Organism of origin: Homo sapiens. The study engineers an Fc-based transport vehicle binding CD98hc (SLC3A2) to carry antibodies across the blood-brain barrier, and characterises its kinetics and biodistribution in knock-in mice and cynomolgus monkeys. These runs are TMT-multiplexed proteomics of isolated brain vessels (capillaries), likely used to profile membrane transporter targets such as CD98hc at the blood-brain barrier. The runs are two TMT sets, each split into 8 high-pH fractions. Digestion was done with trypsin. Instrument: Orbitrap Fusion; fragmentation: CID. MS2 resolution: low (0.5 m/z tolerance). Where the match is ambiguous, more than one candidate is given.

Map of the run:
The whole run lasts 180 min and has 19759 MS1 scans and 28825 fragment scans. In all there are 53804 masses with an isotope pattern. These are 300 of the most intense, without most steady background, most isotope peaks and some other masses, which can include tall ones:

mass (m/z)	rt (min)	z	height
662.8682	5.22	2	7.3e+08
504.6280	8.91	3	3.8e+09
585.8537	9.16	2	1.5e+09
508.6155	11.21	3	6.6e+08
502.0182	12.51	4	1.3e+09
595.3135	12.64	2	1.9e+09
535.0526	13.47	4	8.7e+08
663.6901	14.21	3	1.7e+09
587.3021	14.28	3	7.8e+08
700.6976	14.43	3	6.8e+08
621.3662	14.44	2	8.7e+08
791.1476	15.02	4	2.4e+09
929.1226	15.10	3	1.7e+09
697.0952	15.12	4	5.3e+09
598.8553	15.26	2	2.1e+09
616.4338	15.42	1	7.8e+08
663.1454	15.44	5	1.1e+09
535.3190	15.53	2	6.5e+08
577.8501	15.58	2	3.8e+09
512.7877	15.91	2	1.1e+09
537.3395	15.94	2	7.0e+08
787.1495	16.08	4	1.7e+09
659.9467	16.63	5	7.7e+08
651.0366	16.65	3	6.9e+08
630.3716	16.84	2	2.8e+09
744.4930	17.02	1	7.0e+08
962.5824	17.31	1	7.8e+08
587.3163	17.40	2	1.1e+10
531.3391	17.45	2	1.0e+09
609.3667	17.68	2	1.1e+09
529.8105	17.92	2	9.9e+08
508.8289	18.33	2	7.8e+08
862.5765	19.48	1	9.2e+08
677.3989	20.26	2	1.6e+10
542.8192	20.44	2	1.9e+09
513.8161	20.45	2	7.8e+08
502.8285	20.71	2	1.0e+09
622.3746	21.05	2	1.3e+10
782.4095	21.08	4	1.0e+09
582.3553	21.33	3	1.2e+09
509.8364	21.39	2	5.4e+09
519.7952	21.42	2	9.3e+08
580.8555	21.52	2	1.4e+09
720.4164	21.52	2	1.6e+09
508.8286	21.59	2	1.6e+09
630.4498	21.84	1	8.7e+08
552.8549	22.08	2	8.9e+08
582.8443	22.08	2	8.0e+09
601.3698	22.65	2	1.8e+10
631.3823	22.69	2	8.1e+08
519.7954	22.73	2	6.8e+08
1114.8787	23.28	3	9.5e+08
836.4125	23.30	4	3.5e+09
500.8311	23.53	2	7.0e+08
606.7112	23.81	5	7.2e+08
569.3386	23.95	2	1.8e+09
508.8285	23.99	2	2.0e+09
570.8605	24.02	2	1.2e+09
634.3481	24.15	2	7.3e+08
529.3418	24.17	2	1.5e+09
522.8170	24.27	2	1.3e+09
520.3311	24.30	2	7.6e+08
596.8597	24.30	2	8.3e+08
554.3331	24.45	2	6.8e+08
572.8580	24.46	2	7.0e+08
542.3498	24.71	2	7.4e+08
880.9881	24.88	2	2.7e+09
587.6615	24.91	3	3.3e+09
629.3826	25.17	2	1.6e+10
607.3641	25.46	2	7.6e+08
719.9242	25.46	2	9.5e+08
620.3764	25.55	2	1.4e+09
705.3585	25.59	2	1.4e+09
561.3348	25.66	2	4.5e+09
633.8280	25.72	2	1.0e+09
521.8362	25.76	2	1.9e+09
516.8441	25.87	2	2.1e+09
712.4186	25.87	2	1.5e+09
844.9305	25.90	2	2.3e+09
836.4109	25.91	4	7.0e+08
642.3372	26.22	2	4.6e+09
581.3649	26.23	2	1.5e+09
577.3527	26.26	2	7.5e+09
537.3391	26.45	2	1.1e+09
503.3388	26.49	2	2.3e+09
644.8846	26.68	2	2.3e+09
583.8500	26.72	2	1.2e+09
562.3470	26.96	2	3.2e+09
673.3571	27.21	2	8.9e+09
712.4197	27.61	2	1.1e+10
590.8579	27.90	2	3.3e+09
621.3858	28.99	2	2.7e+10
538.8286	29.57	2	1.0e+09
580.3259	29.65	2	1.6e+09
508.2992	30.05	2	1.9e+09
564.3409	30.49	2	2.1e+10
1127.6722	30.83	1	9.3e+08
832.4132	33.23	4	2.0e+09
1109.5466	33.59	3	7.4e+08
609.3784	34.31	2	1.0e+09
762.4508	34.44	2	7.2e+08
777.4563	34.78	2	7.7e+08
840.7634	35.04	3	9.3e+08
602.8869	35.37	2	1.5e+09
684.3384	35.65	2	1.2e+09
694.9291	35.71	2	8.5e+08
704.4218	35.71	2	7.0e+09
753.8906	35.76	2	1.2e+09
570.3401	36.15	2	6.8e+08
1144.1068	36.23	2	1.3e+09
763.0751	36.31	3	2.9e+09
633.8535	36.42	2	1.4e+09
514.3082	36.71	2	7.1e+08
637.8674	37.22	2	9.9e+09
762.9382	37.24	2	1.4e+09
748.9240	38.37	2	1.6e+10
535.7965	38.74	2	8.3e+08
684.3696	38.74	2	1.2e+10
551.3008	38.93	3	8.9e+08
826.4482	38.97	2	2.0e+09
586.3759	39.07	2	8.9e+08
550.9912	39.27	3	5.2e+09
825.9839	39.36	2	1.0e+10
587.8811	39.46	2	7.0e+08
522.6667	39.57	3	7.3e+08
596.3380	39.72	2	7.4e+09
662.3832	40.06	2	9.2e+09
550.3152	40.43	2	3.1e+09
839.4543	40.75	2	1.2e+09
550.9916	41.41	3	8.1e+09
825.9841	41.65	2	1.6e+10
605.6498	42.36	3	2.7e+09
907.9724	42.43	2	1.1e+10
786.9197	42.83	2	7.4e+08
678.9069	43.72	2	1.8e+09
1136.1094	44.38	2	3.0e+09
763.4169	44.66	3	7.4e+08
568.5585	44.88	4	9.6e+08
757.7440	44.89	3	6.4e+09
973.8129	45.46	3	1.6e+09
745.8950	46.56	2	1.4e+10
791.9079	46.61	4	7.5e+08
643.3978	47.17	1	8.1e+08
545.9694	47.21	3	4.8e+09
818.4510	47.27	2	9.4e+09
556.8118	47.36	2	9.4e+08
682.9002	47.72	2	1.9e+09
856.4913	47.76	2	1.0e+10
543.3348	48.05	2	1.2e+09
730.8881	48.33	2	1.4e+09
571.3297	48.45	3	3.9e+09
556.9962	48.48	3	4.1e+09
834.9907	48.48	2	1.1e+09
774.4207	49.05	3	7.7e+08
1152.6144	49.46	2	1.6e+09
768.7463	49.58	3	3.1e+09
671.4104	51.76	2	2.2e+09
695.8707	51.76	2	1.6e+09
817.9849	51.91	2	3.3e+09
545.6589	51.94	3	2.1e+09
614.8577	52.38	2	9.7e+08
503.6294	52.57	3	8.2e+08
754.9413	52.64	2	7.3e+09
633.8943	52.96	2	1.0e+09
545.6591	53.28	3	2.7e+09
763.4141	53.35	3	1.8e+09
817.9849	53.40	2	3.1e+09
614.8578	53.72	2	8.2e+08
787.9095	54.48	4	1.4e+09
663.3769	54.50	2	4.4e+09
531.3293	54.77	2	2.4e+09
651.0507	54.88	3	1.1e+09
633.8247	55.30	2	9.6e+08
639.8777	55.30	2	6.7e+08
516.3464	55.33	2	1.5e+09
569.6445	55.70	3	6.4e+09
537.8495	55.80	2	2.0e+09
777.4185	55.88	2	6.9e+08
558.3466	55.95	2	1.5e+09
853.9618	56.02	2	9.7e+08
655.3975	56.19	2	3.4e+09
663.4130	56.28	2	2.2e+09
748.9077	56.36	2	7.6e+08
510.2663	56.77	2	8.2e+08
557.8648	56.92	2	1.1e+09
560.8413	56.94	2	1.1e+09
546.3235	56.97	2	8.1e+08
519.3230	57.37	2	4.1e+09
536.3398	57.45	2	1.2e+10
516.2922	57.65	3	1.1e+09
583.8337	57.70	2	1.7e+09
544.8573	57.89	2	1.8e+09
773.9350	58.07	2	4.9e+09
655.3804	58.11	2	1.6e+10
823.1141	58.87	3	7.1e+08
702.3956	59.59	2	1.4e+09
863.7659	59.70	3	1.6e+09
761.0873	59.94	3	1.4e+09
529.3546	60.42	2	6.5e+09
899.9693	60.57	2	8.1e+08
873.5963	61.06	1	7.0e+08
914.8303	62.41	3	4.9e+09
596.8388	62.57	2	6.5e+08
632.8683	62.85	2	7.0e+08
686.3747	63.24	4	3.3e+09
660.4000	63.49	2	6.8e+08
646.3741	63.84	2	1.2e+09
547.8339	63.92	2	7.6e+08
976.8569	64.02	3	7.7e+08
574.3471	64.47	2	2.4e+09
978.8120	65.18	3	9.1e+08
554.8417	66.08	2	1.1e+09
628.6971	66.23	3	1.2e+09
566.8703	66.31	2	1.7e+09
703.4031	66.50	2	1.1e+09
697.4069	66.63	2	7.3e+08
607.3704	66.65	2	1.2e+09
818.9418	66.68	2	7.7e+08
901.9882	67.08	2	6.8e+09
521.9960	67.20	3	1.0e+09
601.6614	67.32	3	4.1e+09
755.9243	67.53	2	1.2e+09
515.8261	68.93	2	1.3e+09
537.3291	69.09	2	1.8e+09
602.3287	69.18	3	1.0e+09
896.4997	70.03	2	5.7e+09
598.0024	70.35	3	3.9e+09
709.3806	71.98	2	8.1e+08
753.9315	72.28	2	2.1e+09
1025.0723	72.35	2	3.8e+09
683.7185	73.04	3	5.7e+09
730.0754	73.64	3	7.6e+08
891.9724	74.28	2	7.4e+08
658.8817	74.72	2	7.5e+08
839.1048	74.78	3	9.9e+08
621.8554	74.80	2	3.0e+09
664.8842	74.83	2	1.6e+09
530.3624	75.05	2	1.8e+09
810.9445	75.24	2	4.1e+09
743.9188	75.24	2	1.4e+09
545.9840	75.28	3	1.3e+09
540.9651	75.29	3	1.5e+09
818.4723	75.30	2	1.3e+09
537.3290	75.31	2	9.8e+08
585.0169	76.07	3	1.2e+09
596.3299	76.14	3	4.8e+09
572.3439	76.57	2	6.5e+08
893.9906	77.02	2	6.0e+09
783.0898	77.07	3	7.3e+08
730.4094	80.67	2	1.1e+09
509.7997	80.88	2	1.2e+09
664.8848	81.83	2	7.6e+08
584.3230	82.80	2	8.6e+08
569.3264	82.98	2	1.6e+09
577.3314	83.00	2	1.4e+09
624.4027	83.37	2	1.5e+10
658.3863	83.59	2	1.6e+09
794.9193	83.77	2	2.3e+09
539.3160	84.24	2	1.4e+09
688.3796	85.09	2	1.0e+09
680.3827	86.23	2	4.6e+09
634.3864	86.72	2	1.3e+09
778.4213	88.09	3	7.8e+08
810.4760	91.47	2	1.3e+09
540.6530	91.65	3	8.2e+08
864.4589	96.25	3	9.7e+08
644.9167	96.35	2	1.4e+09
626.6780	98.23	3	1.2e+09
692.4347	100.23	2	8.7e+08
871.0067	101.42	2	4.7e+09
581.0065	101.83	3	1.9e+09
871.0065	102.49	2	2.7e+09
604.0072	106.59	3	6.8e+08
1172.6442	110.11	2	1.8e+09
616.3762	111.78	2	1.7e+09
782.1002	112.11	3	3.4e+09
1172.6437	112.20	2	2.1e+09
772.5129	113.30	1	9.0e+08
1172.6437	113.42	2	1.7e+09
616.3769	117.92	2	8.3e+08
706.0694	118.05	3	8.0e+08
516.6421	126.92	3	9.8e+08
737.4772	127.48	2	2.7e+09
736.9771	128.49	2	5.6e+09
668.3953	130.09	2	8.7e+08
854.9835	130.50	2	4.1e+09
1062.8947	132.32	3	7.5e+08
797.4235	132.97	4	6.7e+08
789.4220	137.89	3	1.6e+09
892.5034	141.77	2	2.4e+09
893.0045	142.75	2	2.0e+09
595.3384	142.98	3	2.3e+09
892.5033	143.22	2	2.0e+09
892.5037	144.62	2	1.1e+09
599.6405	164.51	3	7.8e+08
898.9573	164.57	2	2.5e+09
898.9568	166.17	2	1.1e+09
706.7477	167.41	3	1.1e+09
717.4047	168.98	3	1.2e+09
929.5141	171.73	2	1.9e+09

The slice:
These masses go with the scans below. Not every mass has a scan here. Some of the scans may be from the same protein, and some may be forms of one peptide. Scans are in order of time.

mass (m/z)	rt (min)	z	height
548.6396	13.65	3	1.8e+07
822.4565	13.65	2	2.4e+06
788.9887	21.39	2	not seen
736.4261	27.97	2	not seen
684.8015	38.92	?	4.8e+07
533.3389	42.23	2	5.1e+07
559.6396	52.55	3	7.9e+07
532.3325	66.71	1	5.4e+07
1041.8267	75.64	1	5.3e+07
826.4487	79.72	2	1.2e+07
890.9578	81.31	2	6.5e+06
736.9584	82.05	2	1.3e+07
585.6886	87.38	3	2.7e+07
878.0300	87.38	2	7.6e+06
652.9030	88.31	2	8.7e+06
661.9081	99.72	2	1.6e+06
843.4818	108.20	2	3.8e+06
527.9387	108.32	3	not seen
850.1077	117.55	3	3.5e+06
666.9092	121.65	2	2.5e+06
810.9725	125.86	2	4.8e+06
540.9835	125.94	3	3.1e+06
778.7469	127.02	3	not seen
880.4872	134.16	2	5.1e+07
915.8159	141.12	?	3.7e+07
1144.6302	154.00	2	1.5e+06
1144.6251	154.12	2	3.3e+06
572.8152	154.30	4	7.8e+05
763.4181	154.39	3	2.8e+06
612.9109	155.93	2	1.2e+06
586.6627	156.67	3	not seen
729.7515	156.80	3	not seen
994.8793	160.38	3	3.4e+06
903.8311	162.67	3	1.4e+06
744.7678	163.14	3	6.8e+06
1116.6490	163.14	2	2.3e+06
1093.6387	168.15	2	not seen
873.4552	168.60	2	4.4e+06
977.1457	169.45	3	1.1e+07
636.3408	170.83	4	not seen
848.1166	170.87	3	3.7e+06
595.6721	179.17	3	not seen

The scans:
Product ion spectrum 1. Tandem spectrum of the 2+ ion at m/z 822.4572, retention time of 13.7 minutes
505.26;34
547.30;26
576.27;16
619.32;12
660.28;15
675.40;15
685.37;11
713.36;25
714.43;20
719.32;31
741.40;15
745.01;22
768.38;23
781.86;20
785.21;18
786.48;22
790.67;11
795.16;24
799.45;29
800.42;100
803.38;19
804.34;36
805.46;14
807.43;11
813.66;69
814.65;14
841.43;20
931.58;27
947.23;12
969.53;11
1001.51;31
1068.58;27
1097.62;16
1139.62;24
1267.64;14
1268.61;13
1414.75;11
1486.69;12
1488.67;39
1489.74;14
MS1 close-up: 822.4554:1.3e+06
Annotated peaks: precursor-H2O++ 813.66; b(2) 505.26; y(6) 931.58; y(7) 1068.58; y(3) 547.30; b(4) 713.36; y(8) 1139.62; y(5)-NH3 786.48; b(5) 841.43; y(5) 803.38; b(7) 1097.62; b(3) 576.27; y(4) 675.40; y(9) 1267.64; b(9) 1268.61; b(6) 969.53; a(4) 685.37
Putative peptide: [+229.1629]-FQAHQQQGNK[+229.1629]
Estimated confidence: very strong, 99%
From: Guanine nucleotide-exchange factor SEC12 (PREB, Q9HCU5)

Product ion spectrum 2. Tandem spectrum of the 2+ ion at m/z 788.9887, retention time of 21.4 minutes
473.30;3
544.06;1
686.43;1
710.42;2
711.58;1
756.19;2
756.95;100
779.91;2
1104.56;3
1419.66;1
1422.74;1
Annotated peaks: y(2) 473.30; b(6) 1104.56; b(2) 686.43
Putative peptide: [+229.1629]-VK[+229.1629]EAM[+15.9949]APK[+229.1629]
Estimated confidence: strong, 90%
From: Beta-casein (CSN2, P02666, Bos taurus), a common contaminant

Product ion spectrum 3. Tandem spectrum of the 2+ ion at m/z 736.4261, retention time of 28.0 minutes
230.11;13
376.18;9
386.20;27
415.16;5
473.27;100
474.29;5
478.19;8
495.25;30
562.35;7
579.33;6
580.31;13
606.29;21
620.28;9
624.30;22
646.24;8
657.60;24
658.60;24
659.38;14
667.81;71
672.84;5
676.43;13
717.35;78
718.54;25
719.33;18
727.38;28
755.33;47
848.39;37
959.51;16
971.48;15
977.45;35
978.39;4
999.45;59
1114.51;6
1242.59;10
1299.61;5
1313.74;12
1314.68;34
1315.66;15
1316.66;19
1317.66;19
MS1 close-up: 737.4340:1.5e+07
Annotated peaks: y(2) 473.27; y(4) 717.35; y(7)++ 667.81; b(6) 999.45; b(4) 755.33; y(5) 848.39; y(6) 977.45; b(2) 495.25; y(4) isotope 718.54; b(3) 624.30; b(3)-H2O 606.29; y(7)-NH3 1317.66; y(7)-H2O 1316.66; y(6)-H2O 959.51; a(6) 971.48; y(1) 376.18; y(3) 620.28; b(2)-NH3 478.19; y(2) isotope 474.29; y(6) isotope 978.39
Putative peptide: HK[+229.1629]EMPFPK[+229.1629]
Estimated confidence: very strong, 99%
From: Beta-casein (CSN2, P02666, Bos taurus), a common contaminant

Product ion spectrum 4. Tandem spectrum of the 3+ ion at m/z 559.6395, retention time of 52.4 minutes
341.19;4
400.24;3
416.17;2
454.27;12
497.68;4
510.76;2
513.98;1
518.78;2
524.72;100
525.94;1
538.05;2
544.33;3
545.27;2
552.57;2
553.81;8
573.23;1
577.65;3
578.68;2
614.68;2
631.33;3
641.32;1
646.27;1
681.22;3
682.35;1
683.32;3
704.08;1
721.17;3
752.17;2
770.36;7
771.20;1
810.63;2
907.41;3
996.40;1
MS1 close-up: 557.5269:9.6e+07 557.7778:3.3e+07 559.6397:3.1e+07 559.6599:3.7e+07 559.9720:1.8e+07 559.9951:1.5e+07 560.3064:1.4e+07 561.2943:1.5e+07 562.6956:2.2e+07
Annotated peaks: y(7)++ 454.27; precursor-H2O+++ 553.81; b(5) 770.36; y(5)++ 341.19; y(8)++ 497.68; y(7) 907.41; b(4) 683.32; y(4) 544.33; y(5) 681.22; b(9)++ 631.33; b(2) 400.24; y(4) isotope 545.27; y(5) isotope 682.35; b(5) isotope 771.20
Putative peptide: [+229.1629]-AVPWSPEHQLQR
Estimated confidence: very strong, 99%
From: Amine oxidase [copper-containing] 3 (AOC3, Q16853)

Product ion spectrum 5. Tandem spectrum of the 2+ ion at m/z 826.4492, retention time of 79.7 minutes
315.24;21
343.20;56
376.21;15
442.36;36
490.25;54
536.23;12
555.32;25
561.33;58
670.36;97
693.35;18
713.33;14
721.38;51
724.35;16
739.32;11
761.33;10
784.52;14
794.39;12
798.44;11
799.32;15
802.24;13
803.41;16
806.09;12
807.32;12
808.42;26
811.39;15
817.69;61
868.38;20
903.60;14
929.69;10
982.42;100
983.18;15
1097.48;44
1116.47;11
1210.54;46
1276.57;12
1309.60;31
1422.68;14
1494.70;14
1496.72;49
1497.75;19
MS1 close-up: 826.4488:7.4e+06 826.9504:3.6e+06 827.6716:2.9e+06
Annotated peaks: y(7) 982.42; b(4) 670.36; precursor-H2O++ 817.69; b(1) 343.20; y(9) 1210.54; y(8) 1097.48; b(2) 442.36; y(10) 1309.60; b(3) 555.32; a(1) 315.24; y(6) 868.38; y(4) 724.35; y(1) 376.21; y(5) 811.39; b(5) 784.52; b(10) 1276.57; y(5)-NH3 794.39; y(2) 536.23; b(9) 1116.47
Putative peptide: [+229.1629]-LVIDNGSGMC[+57.0215]K[+229.1629]
Estimated confidence: very strong, 99%
From: Actin, cytoplasmic 2 (ACTG1, P63261) (or a close relative)

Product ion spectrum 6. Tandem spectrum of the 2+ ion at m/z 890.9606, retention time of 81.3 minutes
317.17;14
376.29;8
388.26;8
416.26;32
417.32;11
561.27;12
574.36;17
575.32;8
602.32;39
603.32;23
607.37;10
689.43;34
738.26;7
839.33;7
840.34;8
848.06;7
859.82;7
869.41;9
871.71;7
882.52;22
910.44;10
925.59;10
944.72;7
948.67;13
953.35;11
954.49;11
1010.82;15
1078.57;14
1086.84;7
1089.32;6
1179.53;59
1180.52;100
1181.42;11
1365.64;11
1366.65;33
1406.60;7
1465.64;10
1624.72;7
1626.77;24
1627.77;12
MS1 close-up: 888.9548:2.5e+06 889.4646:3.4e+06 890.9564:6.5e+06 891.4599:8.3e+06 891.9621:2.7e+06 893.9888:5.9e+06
Annotated peaks: y(8) 1179.53; b(3) 602.32; b(2) 416.26; a(3) 574.36; b(1) 317.17; b(2) isotope 417.32; y(6) 953.35; y(9) 1365.64; y(3) 607.37; y(1) 376.29; a(2) 388.26; y(5) 839.33; y(4) 738.26
Putative peptide: [+229.1629]-SVWPENTMC[+57.0215]AK[+229.1629]
Estimated confidence: very strong, 99%
From: Protein 4.2 (EPB42, P16452)

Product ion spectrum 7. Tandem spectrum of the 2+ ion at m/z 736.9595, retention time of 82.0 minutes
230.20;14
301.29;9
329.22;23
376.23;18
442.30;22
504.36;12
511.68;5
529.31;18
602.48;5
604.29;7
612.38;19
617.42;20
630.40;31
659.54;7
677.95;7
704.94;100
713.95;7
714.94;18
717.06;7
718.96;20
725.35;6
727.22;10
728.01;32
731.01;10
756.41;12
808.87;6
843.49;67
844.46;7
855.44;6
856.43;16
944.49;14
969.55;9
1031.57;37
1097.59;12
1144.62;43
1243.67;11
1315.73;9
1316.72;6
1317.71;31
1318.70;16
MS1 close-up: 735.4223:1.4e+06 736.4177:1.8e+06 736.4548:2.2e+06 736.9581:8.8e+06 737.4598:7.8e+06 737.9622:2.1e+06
Annotated peaks: y(5) 843.49; y(8) 1144.62; y(7) 1031.57; precursor-H2O++ 728.01; b(4) 630.40; b(1) 329.22; b(2) 442.30; y(3) 617.42; b(4)-H2O 612.38; b(3) 529.31; y(1) 376.23; b(6) 856.43; y(6) 944.49; b(8) 1097.59; y(2) 504.36; a(1) 301.29; b(7) 969.55; y(5) isotope 844.46; a(4) 602.48
Putative peptide: [+229.1629]-VLSTPEIQK[+229.1629]
Estimated confidence: very strong, 99%
From: Melanotransferrin (MELTF, P08582)

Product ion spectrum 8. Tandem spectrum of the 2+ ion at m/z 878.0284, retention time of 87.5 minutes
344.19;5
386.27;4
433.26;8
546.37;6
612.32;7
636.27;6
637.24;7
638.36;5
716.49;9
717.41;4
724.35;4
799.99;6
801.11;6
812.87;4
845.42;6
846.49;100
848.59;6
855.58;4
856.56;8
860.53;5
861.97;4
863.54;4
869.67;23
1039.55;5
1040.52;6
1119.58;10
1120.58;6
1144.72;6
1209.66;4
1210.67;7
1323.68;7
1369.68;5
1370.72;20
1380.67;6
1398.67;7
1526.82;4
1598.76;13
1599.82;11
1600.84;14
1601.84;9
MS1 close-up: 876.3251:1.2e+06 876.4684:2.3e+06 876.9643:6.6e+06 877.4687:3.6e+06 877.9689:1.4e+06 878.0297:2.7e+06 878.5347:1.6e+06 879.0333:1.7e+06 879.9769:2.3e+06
Annotated peaks: y(5) 716.49; y(2) 433.26; b(3) 612.32; y(3) 546.37; y(6) 845.42; y(11) 1369.68; b(7) 1039.55; b(1) 386.27; y(5) isotope 717.41; b(9) 1209.66
Putative peptide: [+229.1629]-RPEQAVEAVLGK[+229.1629]
Estimated confidence: very strong, 99%
From: Lethal(2) giant larvae protein homolog 1 (LLGL1, Q15334)

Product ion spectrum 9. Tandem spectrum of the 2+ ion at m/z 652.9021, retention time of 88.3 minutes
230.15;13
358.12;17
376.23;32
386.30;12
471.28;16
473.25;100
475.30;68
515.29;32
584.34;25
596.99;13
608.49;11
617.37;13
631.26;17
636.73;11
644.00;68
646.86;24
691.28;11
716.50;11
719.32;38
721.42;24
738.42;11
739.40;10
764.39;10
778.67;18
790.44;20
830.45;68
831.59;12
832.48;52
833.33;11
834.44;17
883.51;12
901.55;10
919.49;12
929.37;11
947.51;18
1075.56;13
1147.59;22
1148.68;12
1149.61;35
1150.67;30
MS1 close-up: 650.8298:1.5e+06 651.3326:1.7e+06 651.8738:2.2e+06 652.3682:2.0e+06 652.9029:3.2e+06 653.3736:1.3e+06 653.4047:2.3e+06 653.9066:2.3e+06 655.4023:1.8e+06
Annotated peaks: y(2) 473.25; precursor-H2O++ 644.00; b(6) 832.48; b(5) 719.32; y(1) 376.23; b(3) 515.29; y(5) 790.44; b(2) 386.30; y(6) 919.49; y(4)-NH3 716.50; b(6) isotope 833.33; b(7) 929.37; y(6)-H2O or a(7) 901.55
Putative peptide: [+229.1629]-GVEGFIPK[+229.1629]
Estimated confidence: very strong, 98%
From: GRB2-related adapter protein (GRAP, Q13588) (or a close relative)

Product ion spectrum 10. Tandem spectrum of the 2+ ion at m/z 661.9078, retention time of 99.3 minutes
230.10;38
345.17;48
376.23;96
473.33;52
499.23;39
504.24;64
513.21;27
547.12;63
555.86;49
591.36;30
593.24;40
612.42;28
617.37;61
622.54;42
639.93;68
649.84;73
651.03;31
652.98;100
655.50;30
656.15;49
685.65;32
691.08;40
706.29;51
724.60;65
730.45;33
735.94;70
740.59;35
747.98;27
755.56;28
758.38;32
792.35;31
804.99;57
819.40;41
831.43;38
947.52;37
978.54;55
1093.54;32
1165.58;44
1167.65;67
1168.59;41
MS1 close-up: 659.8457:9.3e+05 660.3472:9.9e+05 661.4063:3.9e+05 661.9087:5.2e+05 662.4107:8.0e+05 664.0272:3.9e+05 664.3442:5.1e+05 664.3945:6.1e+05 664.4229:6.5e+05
Annotated peaks: precursor-H2O++ 652.98; y(1) 376.23; y(2) 504.24; y(3) 617.37; y(6) 978.54; b(4) 706.29; b(1) 345.17; b(5) 819.40; b(3) 593.24; y(5) 831.43; b(6) 947.52; y(4) 730.45
Putative peptide: [+229.1629]-DFTILQK[+229.1629]
Estimated confidence: very strong, 99%
From: Outer dense fiber protein 2 (ODF2, Q5BJF6)

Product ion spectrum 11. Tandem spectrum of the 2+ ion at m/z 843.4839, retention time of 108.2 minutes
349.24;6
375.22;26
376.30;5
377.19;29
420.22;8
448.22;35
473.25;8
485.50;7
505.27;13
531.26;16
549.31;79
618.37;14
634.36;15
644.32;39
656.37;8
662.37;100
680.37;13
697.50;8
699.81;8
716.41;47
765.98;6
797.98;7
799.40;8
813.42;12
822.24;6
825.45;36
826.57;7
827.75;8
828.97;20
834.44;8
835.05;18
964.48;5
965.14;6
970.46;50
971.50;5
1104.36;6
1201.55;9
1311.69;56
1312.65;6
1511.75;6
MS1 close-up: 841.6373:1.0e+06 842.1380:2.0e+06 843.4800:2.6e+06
Annotated peaks: b(9) 1311.69; b(6) 970.46; y(6) 716.41; y(3) 375.22; y(7)-H2O 813.42; y(10) 1201.55; b(9)++ 656.37; b(10)++ 699.81; precursor-H2O++ 834.44; b(11) 1511.75; b(9) isotope 1312.65; b(6) isotope 971.50; y(3) isotope 376.30
Putative peptide: [+229.1629]-VRPC[+57.0215]IDLIDSLR
Estimated confidence: very strong, 99%
From: Interferon-induced GTP-binding protein Mx1 (MX1, P20591) (or a close relative)

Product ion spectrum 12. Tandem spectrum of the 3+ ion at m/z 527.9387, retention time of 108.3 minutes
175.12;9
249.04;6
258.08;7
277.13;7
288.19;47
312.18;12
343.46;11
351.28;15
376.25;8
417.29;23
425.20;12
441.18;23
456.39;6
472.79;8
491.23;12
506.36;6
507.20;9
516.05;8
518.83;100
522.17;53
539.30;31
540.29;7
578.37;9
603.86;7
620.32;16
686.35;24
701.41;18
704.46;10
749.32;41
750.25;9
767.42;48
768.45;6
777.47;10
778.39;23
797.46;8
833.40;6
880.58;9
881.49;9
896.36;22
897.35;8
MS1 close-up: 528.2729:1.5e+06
Annotated peaks: b(4) 749.32; y(4) 539.30; y(5) 686.35; y(6)++ 417.29; b(5) 896.36; b(3) 620.32; y(3) 425.20; b(2) 491.23; y(2) 312.18; b(9)++ 704.46; b(4) isotope 750.25; y(1) 175.12; y(7)-H2O++ 472.79; b(5) isotope 897.35; y(4) isotope 540.29; y(6) 833.40
Putative peptide: [+229.1629]-NFEEFFNLHR
Estimated confidence: very strong, 99%
From: Interferon-induced GTP-binding protein Mx1 (MX1, P20591)

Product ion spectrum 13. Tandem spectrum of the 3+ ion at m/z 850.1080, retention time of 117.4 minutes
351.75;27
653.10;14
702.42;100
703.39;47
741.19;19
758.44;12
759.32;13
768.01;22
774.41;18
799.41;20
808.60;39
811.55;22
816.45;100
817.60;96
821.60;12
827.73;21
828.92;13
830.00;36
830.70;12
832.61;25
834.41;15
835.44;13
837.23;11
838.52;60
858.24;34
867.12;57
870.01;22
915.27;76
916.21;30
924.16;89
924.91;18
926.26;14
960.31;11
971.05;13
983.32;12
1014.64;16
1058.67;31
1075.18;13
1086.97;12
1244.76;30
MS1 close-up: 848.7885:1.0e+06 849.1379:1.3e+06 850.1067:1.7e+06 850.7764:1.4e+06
Annotated peaks: y(5) 816.45; y(4) 702.42; b(17)++ 924.16; y(6) or b(17)-H2O++ 915.27; b(16)++ 867.12; y(4) isotope 703.39; b(15)-H2O++ 808.60; y(4)++ 351.75; b(14)++ 768.01; y(5)-NH3 799.41; y(7) 1014.64; b(20)++ 1086.97; b(9) 960.31
Putative peptide: GHFEAFGTLTDC[+57.0215]VVVVNPQTK[+229.1629]
Estimated confidence: strong, 90%
From: Heterogeneous nuclear ribonucleoprotein A0 (HNRNPA0, Q13151)

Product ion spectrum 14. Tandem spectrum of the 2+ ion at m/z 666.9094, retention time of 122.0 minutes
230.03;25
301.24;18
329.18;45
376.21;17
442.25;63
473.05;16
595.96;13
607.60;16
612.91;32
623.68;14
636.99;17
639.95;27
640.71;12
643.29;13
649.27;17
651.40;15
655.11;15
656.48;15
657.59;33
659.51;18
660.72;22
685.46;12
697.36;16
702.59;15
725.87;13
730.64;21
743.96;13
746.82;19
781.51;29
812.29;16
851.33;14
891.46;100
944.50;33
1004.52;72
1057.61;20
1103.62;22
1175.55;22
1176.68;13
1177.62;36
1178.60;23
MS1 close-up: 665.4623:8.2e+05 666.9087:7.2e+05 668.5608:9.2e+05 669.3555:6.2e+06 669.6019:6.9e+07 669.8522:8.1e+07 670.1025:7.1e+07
Annotated peaks: y(7) 891.46; y(8) 1004.52; b(2) 442.25; b(1) 329.18; b(6) 944.50; precursor-H2O++ 657.59; b(5) 781.51; b(7) 1057.61; a(1) 301.24
Putative peptide: [+229.1629]-VLPEIYLTR
Estimated confidence: very strong, 98%
From: Plexin-D1 (PLXND1, Q9Y4D7)

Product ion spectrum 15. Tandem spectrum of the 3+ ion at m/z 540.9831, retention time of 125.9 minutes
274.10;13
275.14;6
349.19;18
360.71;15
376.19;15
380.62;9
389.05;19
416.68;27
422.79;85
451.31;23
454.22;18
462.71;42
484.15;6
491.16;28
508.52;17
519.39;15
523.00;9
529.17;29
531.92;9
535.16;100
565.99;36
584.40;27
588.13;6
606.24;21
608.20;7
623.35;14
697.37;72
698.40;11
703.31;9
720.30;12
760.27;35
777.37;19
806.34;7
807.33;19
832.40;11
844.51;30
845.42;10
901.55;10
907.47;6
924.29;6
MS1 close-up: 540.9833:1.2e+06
Annotated peaks: precursor-H2O+++ 535.16; b(6)++ 422.79; b(5) 697.37; y(6)++ 462.71; b(9)++ 565.99; y(5)-NH3 760.27; b(6) 844.51; y(2) 491.16; b(4) 584.40; b(7)++ 451.31; y(3) 606.24; y(5) 777.37; y(5)++ 389.05; b(5)++ 349.19; b(8)++ 508.52; y(4)++ 360.71; y(1) 376.19; y(7)++ 519.39; b(10)++ or y(9)-H2O++ 623.35; y(4) 720.30; b(5) isotope 698.40; b(6) isotope 845.42; b(7) 901.55; y(4)-NH3 703.31; y(3)-H2O 588.13; y(6)-NH3 907.47; y(6) 924.29
Putative peptide: [+229.1629]-AGLILFGNDDK[+229.1629]
Estimated confidence: very strong, 99%
From: Cytosolic 10-formyltetrahydrofolate dehydrogenase (ALDH1L1, O75891)

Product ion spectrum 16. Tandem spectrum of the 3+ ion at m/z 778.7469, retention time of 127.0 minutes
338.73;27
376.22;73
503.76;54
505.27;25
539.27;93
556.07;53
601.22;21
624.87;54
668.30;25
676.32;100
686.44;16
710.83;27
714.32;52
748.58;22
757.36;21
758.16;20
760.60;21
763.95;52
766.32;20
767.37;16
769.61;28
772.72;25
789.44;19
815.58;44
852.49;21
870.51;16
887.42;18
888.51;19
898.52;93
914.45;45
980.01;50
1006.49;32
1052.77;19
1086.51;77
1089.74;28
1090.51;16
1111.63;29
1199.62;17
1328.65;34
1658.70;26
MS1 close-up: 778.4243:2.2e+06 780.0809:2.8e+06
Annotated peaks: y(3) 676.32; y(2) 539.27; b(14)++ 898.52; b(8) 1086.51; y(1) 376.22; y(8)++ 624.87; y(6)++ 503.76; b(4) 714.32; b(15)++ 980.01; b(6) 914.45; b(5) 815.58; b(10) 1328.65; y(6) 1006.49; y(10)++ 710.83; y(3)++ 338.73; b(13) 1658.70; precursor-H2O+++ 772.72; y(11)++ 760.60; b(3) 601.22; y(4) 789.44; b(9) 1199.62; a(4) 686.44
Putative peptide: [+229.1629]-QGWITVGDLEGC[+57.0215]IHYK[+229.1629]
Estimated confidence: very strong, 99%
From: TRAF2 and NCK-interacting protein kinase (TNIK, Q9UKE5)

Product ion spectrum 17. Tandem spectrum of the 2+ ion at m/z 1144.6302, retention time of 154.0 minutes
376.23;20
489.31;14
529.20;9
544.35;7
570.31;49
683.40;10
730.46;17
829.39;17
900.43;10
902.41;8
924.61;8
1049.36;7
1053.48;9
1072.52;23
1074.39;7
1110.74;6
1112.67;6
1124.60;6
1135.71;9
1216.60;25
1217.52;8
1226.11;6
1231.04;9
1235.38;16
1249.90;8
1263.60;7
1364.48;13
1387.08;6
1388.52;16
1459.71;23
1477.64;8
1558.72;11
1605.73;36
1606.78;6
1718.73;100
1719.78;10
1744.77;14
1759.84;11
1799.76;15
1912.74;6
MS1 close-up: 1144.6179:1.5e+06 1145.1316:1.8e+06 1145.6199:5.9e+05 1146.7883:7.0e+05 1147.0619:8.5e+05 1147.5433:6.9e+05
Annotated peaks: b(13) 1718.73; y(3) 570.31; b(12) 1605.73; b(11)-H2O 1459.71; y(1) 376.23; b(9) 1235.38; b(10) 1364.48; y(13) 1759.84; b(13) isotope 1719.78; y(4) 683.40; precursor-H2O++ 1135.71; y(7) 1053.48; b(3) 529.20; b(11) 1477.64; b(6) 902.41; y(6) 924.61; b(7) 1049.36; b(12) isotope 1606.78; b(15) 1912.74
Putative peptide: [+229.1629]-PSDNC[+57.0215]VFSVELQLPPK[+229.1629]
Estimated confidence: strong, 90%
From: Amine oxidase [copper-containing] 3 (AOC3, Q16853)

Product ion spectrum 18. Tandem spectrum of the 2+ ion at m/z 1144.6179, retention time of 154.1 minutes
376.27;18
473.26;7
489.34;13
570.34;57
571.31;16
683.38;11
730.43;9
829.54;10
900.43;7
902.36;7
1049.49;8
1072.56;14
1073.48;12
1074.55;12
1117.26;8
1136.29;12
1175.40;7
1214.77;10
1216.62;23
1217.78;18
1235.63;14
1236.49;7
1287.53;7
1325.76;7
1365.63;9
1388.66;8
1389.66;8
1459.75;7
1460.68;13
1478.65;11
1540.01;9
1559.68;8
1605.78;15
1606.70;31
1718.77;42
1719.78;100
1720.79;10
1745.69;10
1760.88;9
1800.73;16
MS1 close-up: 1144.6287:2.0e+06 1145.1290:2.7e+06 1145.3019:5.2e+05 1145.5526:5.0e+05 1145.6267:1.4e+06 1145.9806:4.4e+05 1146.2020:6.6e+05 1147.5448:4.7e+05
The same precursor as scan 17 and at about the same time. Shared peaks include that scan's b(6), b(7), b(9), b(12), b(13), y(1), y(3) and y(4).
Annotated peaks: y(3) 570.34; b(13) 1718.77; y(1) 376.27; y(3) isotope 571.31; b(12) 1605.78; b(9) 1235.63; b(11)-NH3 1460.68; y(4) 683.38; b(7) 1049.49; b(9) isotope 1236.49; y(2) 473.26; b(6) 902.36; b(11)-H2O 1459.75
Putative peptide: [+229.1629]-PSDNC[+57.0215]VFSVELQLPPK[+229.1629]
Estimated confidence: very strong, 99%
From: Amine oxidase [copper-containing] 3 (AOC3, Q16853)

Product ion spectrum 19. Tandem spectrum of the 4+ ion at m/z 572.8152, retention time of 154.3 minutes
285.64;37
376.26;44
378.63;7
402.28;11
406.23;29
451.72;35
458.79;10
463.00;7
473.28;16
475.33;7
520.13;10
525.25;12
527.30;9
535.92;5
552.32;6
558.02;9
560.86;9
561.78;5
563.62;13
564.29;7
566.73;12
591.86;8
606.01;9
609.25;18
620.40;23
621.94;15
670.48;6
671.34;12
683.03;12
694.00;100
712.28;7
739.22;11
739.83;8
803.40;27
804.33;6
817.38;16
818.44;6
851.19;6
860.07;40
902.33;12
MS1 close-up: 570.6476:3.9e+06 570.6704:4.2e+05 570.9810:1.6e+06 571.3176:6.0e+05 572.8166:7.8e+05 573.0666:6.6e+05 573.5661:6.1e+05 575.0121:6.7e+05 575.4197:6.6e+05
Same neutral mass as scan 18, in a different charge state and at about the same time. Shared peaks include that scan's b(6), y(1) and y(2).
Annotated peaks: y(10)++ 694.00; y(1) 376.26; b(13)++ 860.07; y(3)++ 285.64; b(6)++ 451.72; y(5)++ 406.23; b(5) or b(12)++ 803.40; y(9)++ 620.40; b(9)-H2O++ 609.25; y(2) 473.28; b(6) 902.33; b(10)++ 683.03; b(11)++ 739.22; y(7)++ 527.30; y(6)++ 463.00; y(3)-H2O 552.32
Putative peptide: [+229.1629]-PSDNC[+57.0215]VFSVELQLPPK[+229.1629]
Estimated confidence: very strong, 99%
From: Amine oxidase [copper-containing] 3 (AOC3, Q16853)

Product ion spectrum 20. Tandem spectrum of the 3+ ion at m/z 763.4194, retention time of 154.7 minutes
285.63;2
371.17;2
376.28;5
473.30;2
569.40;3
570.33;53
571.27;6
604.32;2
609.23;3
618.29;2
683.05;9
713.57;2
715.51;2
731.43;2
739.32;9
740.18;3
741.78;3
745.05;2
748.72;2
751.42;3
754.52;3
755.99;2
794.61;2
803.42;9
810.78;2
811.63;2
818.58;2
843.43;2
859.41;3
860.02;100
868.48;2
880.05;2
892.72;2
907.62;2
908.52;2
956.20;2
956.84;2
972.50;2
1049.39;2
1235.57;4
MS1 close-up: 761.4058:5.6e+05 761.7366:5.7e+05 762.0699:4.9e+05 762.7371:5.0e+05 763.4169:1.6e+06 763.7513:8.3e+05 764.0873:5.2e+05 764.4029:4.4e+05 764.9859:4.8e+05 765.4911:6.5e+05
Same neutral mass as scan 19, in a different charge state and at about the same time. Shared peaks include that scan's b(10)++, b(11)++, b(13)++ and y(1).
Annotated peaks: b(13)++ 860.02; y(3) 570.33; b(5) or b(12)++ 803.42; b(11)++ 739.32; b(10)++ 683.05; y(3) isotope 571.27; y(1) 376.28; b(9) 1235.57; b(9)-H2O++ 609.23; y(5) 811.63; b(15)++ 956.84; b(14)++ 908.52; b(7) 1049.39
Putative peptide: [+229.1629]-PSDNC[+57.0215]VFSVELQLPPK[+229.1629]
Estimated confidence: very strong, 99%
From: Amine oxidase [copper-containing] 3 (AOC3, Q16853)

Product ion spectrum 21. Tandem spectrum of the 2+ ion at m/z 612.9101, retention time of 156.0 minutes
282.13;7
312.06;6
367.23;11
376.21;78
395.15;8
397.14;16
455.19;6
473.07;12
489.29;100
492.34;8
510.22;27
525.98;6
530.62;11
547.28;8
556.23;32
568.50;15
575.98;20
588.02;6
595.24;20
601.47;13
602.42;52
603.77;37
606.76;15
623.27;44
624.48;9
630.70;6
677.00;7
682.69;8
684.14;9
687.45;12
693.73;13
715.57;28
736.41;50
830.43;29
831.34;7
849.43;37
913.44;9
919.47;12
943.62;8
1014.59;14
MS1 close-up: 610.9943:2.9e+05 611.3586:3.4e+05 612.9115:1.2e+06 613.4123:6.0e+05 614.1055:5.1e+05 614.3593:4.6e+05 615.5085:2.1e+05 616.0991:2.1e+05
Annotated peaks: y(2) 489.29; y(1) 376.21; y(3) 602.42; b(7) 736.41; b(6) 623.27; precursor-H2O++ 603.77; b(8) 849.43; y(8)++ 556.23; y(5) 830.43; y(4) 715.57; b(5) 510.22; y(7) 1014.59; a(4) 367.23; b(4) 395.15; y(8)-H2O++ 547.28; b(5)-H2O 492.34; y(6) 943.62; y(5) isotope 831.34; b(3) 282.13
Putative peptide: IPALDLLIK[+229.1629]
Estimated confidence: very strong, 99%
From: DNA-dependent protein kinase catalytic subunit (PRKDC, P78527)

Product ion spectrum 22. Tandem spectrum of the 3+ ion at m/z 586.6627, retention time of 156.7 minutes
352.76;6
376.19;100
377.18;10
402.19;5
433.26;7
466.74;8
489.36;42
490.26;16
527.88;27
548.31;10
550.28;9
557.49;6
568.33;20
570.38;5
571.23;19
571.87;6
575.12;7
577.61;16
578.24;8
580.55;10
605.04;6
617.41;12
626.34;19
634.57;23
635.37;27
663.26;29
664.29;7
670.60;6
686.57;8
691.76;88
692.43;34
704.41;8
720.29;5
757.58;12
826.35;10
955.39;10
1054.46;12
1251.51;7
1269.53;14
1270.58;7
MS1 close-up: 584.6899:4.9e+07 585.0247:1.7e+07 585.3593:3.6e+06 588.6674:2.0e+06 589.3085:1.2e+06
Annotated peaks: y(1) 376.19; b(12)++ 691.76; y(2) 489.36; b(6) 663.26; b(9)++ 527.88; b(11)++ 635.37; b(11)-H2O++ 626.34; b(10)++ 571.23; y(2) isotope 490.26; b(11) 1269.53; b(9) 1054.46; y(11)++ 757.58; y(3) 617.41; precursor-H2O+++ 580.55; y(7)++ 548.31; y(1) isotope 377.18; b(7) 826.35; b(8) 955.39; b(5) 550.28; y(9)++ 686.57; y(4) 704.41; y(6)++ 466.74; b(6) isotope 664.29; b(11)-H2O 1251.51; b(11) isotope 1270.58; y(4)++ 352.76; y(8)++ 605.04; y(5)++ 402.19
Putative peptide: MLAAYLYEVSQLK[+229.1629]
Estimated confidence: very strong, 99%
From: Cytosolic non-specific dipeptidase (CNDP2, Q96KP4)

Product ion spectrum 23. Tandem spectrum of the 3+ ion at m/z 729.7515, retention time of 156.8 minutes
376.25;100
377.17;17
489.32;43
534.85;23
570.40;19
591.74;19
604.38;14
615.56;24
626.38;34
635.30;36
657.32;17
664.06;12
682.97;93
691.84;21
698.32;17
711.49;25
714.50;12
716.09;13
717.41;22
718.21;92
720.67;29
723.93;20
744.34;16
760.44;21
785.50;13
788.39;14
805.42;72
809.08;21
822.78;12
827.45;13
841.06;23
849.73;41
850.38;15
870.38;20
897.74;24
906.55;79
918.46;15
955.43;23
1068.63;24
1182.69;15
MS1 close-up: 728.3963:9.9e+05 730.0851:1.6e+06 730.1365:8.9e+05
Annotated peaks: y(1) 376.25; b(10)-H2O++ 682.97; y(4) 718.21; b(14)++ 906.55; y(5) 805.42; y(2) 489.32; b(13)++ 849.73; b(9)++ 635.30; b(9)-H2O++ 626.38; b(7) 1068.63; b(6) 955.43; b(7)++ 534.85; b(13)-H2O++ 841.06; b(10)++ 691.84; precursor-H2O+++ 723.93; b(8)++ 591.74; b(3) 570.40; b(4) 698.32; y(1) isotope 377.17; y(6) 918.46; b(8) 1182.69; y(5)-NH3 788.39; y(3) 604.38; b(5) 827.45
Putative peptide: [+229.1629]-NLLQEQLNSLSNDIK[+229.1629]
Estimated confidence: very strong, 99%
From: WD repeat-containing protein 11 (WDR11, Q9BZH6)

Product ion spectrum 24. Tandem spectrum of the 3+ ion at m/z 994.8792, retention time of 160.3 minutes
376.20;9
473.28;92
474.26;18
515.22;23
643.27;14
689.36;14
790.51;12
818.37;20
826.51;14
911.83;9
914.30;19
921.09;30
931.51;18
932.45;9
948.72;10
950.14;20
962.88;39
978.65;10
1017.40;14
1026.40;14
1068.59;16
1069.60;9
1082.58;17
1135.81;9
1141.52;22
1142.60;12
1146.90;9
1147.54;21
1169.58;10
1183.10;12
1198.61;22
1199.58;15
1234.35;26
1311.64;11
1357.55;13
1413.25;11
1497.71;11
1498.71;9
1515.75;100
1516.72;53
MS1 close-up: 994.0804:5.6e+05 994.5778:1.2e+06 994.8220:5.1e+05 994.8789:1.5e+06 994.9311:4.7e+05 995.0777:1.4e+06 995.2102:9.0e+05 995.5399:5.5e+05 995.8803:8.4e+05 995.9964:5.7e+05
Annotated peaks: y(2)-NH3 473.28; y(15)++ 921.09; y(21)++ 1234.35; b(3) 515.22; b(10) 1198.61; b(9) 1141.52; b(20)++ 1147.54; y(5) 818.37; y(6) 931.51; y(2)-NH3 isotope 474.26; b(19)++ 1082.58; y(7) 1068.59; b(10) isotope 1199.58; b(6) 826.51; y(4) 689.36; y(10) 1357.55; b(21)++ 1183.10; b(9) isotope 1142.60; b(17)-H2O++ 948.72; y(8) 1169.58; y(16)++ 978.65; y(1) 376.20; y(7) isotope 1069.60; y(6) isotope 932.45
Putative peptide: [+229.1629]-IGDVVLSIDGINAQGMTHLEAQNK[+229.1629] as its M+1 isotope
Estimated confidence: strong, 85%
Not ruled out: other (very weak, 15%)
From: PDZ and LIM domain protein 5 (PDLIM5, Q96HC4)

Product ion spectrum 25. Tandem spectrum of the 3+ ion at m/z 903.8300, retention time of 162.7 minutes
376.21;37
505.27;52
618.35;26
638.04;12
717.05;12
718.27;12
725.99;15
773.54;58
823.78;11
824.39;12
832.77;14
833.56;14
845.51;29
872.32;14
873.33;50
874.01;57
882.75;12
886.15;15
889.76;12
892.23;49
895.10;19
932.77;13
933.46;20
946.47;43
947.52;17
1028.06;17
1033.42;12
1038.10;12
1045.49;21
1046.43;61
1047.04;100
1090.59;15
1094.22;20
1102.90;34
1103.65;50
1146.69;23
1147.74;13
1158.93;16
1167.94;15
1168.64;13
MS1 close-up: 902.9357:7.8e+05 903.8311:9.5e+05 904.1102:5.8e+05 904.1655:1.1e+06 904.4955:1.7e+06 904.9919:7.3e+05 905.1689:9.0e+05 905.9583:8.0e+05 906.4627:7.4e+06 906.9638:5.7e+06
Annotated peaks: b(20)++ 1046.43; b(15)-H2O++ 773.54; y(2) 505.27; b(17)-H2O++ 873.33; y(6) 946.47; y(1) 376.21; b(21)++ 1102.90; y(5) 845.51; y(3) 618.35; y(8) 1146.69; y(7) 1045.49; b(18)++ 933.46; b(21)-H2O++ 1094.22; y(6) isotope 947.52; b(14)++ 725.99; b(22)++ 1167.94; b(16)++ 832.77; y(8) isotope 1147.74; b(17)++ 882.75; b(9) 1033.42
Putative peptide: [+229.1629]-APSAGSDFAATSGTLTVTNLLEK[+229.1629]
Estimated confidence: strong, 90%
From: ATPase family gene 2 protein homolog A (AFG2A, Q8NB90)

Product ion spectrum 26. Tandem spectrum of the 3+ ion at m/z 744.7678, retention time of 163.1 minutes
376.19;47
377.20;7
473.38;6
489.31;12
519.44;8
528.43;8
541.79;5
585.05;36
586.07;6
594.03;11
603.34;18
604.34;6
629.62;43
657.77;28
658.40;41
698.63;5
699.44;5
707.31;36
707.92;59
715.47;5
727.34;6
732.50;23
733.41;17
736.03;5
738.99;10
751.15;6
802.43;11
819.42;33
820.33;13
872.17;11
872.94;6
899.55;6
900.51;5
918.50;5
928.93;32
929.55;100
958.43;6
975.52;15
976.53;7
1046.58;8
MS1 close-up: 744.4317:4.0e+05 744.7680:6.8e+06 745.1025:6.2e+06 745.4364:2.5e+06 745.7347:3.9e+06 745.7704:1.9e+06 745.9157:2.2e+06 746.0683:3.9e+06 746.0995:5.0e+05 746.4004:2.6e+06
Annotated peaks: y(1) 376.19; b(10)++ 629.62; b(4) 658.40; b(12)++ 707.31; b(9)-H2O++ 585.05; y(5) 819.42; b(16)++ 928.93; b(11)++ 657.77; y(4) 732.50; y(3) 603.34; y(7) 975.52; y(5) isotope 820.33; y(2) 489.31; b(9)++ 594.03; y(5)-NH3 802.43; precursor-H2O+++ 738.99; y(8) 1046.58; b(8)-H2O++ 528.43; y(1) isotope 377.20; y(7) isotope 976.53; y(3) isotope 604.34; b(6) 899.55; y(6) 918.50; y(4)-NH3 715.47
Putative peptide: [+229.1629]-TVLDLQSSLAGVSENLK[+229.1629]
Estimated confidence: very strong, 99%
From: EMILIN-2 (EMILIN2, Q9BXX0)

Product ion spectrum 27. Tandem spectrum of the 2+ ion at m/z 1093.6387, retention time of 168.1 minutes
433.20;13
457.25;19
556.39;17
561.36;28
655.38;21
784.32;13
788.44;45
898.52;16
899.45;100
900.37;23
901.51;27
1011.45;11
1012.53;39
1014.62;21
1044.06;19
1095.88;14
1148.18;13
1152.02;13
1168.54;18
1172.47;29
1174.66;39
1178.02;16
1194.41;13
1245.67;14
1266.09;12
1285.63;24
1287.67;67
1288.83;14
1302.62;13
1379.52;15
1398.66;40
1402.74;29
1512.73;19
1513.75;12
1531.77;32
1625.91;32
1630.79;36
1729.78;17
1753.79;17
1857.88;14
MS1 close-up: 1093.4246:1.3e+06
Annotated peaks: b(6) 899.45; y(9) 1287.67; y(5) 788.44; b(10) 1398.66; y(8) 1174.66; b(7) 1012.53; y(12) 1630.79; b(12) 1625.91; y(11) 1531.77; y(10) 1402.74; b(8) 1172.47; y(3) 561.36; y(6) 901.51; b(9) 1285.63; b(6) isotope 900.37; y(7) 1014.62; b(4) 655.38; b(11) 1512.73; b(2) 457.25; b(13) 1753.79; y(13) 1729.78; b(3) 556.39; y(14) 1857.88; y(9) isotope 1288.83; b(5) 784.32; y(2) 433.20
Putative peptide: [+229.1629]-VQVVEDIC[+57.0215]LLNIQGK[+229.1629]
Estimated confidence: very strong, 99%
From: EMILIN-2 (EMILIN2, Q9BXX0)

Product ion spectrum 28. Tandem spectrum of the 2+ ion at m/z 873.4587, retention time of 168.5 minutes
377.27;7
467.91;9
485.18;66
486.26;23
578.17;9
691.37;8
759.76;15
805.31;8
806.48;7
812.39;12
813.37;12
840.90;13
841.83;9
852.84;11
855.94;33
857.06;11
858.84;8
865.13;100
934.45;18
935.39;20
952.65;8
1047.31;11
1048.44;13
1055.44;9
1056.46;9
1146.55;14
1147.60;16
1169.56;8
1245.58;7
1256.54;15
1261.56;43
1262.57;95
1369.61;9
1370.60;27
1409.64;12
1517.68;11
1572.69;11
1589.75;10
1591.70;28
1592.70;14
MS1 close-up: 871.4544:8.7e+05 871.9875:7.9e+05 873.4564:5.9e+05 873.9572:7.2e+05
Annotated peaks: y(3) 485.18; b(9) 1261.56; y(3) isotope 486.26; b(6) 934.45; b(8) 1146.55; y(6) 812.39; y(8) 1055.44; b(3) 578.17; y(11) 1369.61; b(4) 691.37; b(5) 805.31; b(1) 377.27
Putative peptide: [+229.1629]-FNSLNELVDFYR
Estimated confidence: very strong, 99%
From: GRB2-related adapter protein (GRAP, Q13588)

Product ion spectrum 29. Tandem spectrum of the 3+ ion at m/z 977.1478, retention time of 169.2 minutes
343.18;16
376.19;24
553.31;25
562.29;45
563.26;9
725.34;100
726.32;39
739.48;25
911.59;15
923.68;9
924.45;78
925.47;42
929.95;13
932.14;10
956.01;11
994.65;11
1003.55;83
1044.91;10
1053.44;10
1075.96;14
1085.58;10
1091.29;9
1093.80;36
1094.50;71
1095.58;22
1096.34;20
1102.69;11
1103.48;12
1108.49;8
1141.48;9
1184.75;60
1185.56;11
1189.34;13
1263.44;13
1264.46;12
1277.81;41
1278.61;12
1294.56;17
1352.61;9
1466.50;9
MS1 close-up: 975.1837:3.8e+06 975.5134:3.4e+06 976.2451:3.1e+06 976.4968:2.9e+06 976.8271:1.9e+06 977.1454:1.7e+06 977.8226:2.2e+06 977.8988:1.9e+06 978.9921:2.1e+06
Annotated peaks: y(3) 725.34; y(14)++ 1003.55; b(6) 924.45; b(18)++ 1184.75; y(2) 562.29; b(6) isotope 925.47; b(19)++ 1277.81; y(3) isotope 726.32; b(17)-H2O++ 1093.80; b(4) 739.48; b(3) 553.31; y(1) 376.19; y(19)++ 1294.56; b(1) 343.18; y(12)++ or y(5) 911.59; y(17)++ 1189.34; b(17)++ 1103.48; b(16)++ 1053.44; b(16)-H2O++ or b(16)-NH3++ 1044.91; y(2) isotope 563.26; y(7) 1141.48; b(8) 1108.49
Putative peptide: [+229.1629]-LPLWGQPSDQNC[+57.0215]YDDSVYWK[+229.1629]
Estimated confidence: very strong, 99%
From: Ammonium transporter Rh type A (RHAG, Q02094)

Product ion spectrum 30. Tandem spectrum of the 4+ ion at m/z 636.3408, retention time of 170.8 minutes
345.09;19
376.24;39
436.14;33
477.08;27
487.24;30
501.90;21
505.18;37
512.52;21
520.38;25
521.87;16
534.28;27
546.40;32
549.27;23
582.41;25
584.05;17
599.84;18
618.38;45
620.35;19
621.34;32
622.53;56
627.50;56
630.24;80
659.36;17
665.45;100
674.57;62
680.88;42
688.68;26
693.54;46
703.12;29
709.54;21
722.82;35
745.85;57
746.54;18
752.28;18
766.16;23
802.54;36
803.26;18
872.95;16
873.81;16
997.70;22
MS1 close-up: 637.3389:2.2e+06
Annotated peaks: b(10)++ 745.85; b(11)++ 802.54; y(11)++ 722.82; y(3) 436.14; b(9)++ 688.68; b(3) 582.41; y(4) 549.27; b(14)++ 997.70; y(9)++ 584.05
Putative peptide: [+229.1629]-RPVLFQEYLDIDQM[+15.9949]IFNR
Estimated confidence: strong, 90%
From: Amine oxidase [copper-containing] 3 (AOC3, Q16853)

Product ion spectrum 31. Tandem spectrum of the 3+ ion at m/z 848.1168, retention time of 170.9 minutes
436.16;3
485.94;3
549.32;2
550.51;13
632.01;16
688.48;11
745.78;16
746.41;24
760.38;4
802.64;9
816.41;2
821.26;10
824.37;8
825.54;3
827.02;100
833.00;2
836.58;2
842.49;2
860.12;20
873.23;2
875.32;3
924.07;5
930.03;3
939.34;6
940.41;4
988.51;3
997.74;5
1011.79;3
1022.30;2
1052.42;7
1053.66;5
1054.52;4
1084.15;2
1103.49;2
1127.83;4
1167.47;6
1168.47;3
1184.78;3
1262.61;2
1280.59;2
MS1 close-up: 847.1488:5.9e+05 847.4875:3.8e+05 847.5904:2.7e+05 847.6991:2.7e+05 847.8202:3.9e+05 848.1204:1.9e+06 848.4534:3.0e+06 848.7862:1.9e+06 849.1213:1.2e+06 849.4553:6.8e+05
The same neutral mass as scan 30, in a different charge state and at about the same time. Shared peaks include that scan's b(9)++, b(11)++, y(3) and y(4).
Annotated peaks: b(10)++ 746.41; b(12)++ 860.12; b(8)++ or y(10)-H2O++ 632.01; b(7)++ 550.51; b(9)++ 688.48; b(11)++ 802.64; y(6) 824.37; y(8) 1052.42; y(9) 1167.47; y(7) 939.34; b(13)++ 924.07; y(7) isotope 940.41; y(3) 436.16; y(9) isotope 1168.47; b(6)++ 485.94; b(14)-H2O++ 988.51; b(17)++ 1184.78; y(10) 1280.59; b(5) 842.49; y(4) 549.32; b(8) 1262.61
Putative peptide: [+229.1629]-RPVLFQEYLDIDQM[+15.9949]IFNR
Estimated confidence: very strong, 99%
From: Amine oxidase [copper-containing] 3 (AOC3, Q16853)

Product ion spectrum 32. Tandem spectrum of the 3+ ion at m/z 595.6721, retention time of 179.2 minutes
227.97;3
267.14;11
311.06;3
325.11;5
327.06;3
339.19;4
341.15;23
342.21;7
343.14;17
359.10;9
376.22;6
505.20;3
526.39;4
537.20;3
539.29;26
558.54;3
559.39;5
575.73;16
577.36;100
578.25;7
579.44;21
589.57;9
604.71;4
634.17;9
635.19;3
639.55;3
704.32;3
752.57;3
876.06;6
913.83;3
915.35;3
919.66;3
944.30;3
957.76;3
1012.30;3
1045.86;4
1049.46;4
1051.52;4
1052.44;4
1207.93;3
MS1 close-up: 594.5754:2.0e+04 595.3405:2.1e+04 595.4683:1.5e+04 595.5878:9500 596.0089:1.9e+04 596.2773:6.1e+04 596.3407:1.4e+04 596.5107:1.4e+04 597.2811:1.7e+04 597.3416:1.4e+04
Annotated peaks: nothing assigned
Putative peptide: not identified

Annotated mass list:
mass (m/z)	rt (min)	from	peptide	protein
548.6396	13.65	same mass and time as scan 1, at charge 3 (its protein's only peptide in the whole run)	[+229.1629]-FQAHQQQGNK[+229.1629]	PREB (rests on one peptide)
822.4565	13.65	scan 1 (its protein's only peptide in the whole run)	[+229.1629]-FQAHQQQGNK[+229.1629]	PREB (rests on one peptide)
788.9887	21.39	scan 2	[+229.1629]-VK[+229.1629]EAM[+15.9949]APK[+229.1629]	CSN2 of Bos taurus, a contaminant
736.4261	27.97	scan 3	HK[+229.1629]EMPFPK[+229.1629]	CSN2 of Bos taurus, a contaminant
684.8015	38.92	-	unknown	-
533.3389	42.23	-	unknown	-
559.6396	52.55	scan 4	[+229.1629]-AVPWSPEHQLQR	AOC3
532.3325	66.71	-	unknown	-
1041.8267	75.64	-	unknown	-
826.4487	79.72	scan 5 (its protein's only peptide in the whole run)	[+229.1629]-LVIDNGSGMC[+57.0215]K[+229.1629]	ACTG1 (or a close relative) (rests on one peptide)
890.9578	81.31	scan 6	[+229.1629]-SVWPENTMC[+57.0215]AK[+229.1629]	EPB42
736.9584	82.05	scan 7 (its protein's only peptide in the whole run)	[+229.1629]-VLSTPEIQK[+229.1629]	MELTF (rests on one peptide)
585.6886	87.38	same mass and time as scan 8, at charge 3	[+229.1629]-RPEQAVEAVLGK[+229.1629]	LLGL1
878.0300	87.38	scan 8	[+229.1629]-RPEQAVEAVLGK[+229.1629]	LLGL1
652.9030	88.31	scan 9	[+229.1629]-GVEGFIPK[+229.1629]	GRAP (or a close relative)
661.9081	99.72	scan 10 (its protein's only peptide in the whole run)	[+229.1629]-DFTILQK[+229.1629]	ODF2 (rests on one peptide)
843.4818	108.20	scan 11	[+229.1629]-VRPC[+57.0215]IDLIDSLR	MX1 (or a close relative)
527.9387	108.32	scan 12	[+229.1629]-NFEEFFNLHR	MX1
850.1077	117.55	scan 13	GHFEAFGTLTDC[+57.0215]VVVVNPQTK[+229.1629]	HNRNPA0
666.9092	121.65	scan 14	[+229.1629]-VLPEIYLTR	PLXND1
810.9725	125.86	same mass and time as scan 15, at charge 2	[+229.1629]-AGLILFGNDDK[+229.1629]	ALDH1L1
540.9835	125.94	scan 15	[+229.1629]-AGLILFGNDDK[+229.1629]	ALDH1L1
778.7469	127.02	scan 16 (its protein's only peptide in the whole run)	[+229.1629]-QGWITVGDLEGC[+57.0215]IHYK[+229.1629]	TNIK (rests on one peptide)
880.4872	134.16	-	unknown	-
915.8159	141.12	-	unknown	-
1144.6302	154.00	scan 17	[+229.1629]-PSDNC[+57.0215]VFSVELQLPPK[+229.1629]	AOC3
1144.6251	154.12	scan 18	[+229.1629]-PSDNC[+57.0215]VFSVELQLPPK[+229.1629]	AOC3
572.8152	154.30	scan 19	[+229.1629]-PSDNC[+57.0215]VFSVELQLPPK[+229.1629]	AOC3
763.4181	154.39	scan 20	[+229.1629]-PSDNC[+57.0215]VFSVELQLPPK[+229.1629]	AOC3
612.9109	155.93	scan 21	IPALDLLIK[+229.1629]	PRKDC
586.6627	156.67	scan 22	MLAAYLYEVSQLK[+229.1629]	CNDP2
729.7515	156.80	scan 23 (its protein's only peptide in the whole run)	[+229.1629]-NLLQEQLNSLSNDIK[+229.1629]	WDR11 (rests on one peptide)
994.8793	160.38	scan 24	[+229.1629]-IGDVVLSIDGINAQGMTHLEAQNK[+229.1629] as its M+1 isotope	PDLIM5
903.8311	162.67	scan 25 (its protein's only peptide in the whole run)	[+229.1629]-APSAGSDFAATSGTLTVTNLLEK[+229.1629]	AFG2A (rests on one peptide)
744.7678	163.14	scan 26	[+229.1629]-TVLDLQSSLAGVSENLK[+229.1629]	EMILIN2
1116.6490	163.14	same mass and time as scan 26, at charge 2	[+229.1629]-TVLDLQSSLAGVSENLK[+229.1629]	EMILIN2
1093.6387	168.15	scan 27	[+229.1629]-VQVVEDIC[+57.0215]LLNIQGK[+229.1629]	EMILIN2
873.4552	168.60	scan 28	[+229.1629]-FNSLNELVDFYR	GRAP
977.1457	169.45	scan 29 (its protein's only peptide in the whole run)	[+229.1629]-LPLWGQPSDQNC[+57.0215]YDDSVYWK[+229.1629]	RHAG (rests on one peptide)
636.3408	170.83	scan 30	[+229.1629]-RPVLFQEYLDIDQM[+15.9949]IFNR	AOC3
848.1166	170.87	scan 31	[+229.1629]-RPVLFQEYLDIDQM[+15.9949]IFNR	AOC3
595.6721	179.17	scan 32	unknown	-

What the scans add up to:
- Scans 2 and 3: 2 peptides of Beta-casein (CSN2, P02666, Bos taurus), a common contaminant. These scans cover residues 113-128 of its 224 residues.
- Scans 4, 17, 18, 19, 20, 30 and 31: 3 peptides of Amine oxidase [copper-containing] 3 (AOC3, Q16853). These scans cover residues 91-106, 169-186 and 550-561 of its 763 residues.
- Scans 9 and 28: 2 peptides of GRB2-related adapter protein (GRAP, Q13588). These scans cover residues 43-50 and 125-136 of its 217 residues. 1 of the peptides could also come from a close relative.
- Scans 11 and 12: 2 peptides of Interferon-induced GTP-binding protein Mx1 (MX1, P20591). These scans cover residues 49-60 and 491-500 of its 662 residues. 1 of the peptides could also come from a close relative.
- Scans 26 and 27: 2 peptides of EMILIN-2 (EMILIN2, Q9BXX0). These scans cover residues 197-213 and 546-560 of its 1053 residues.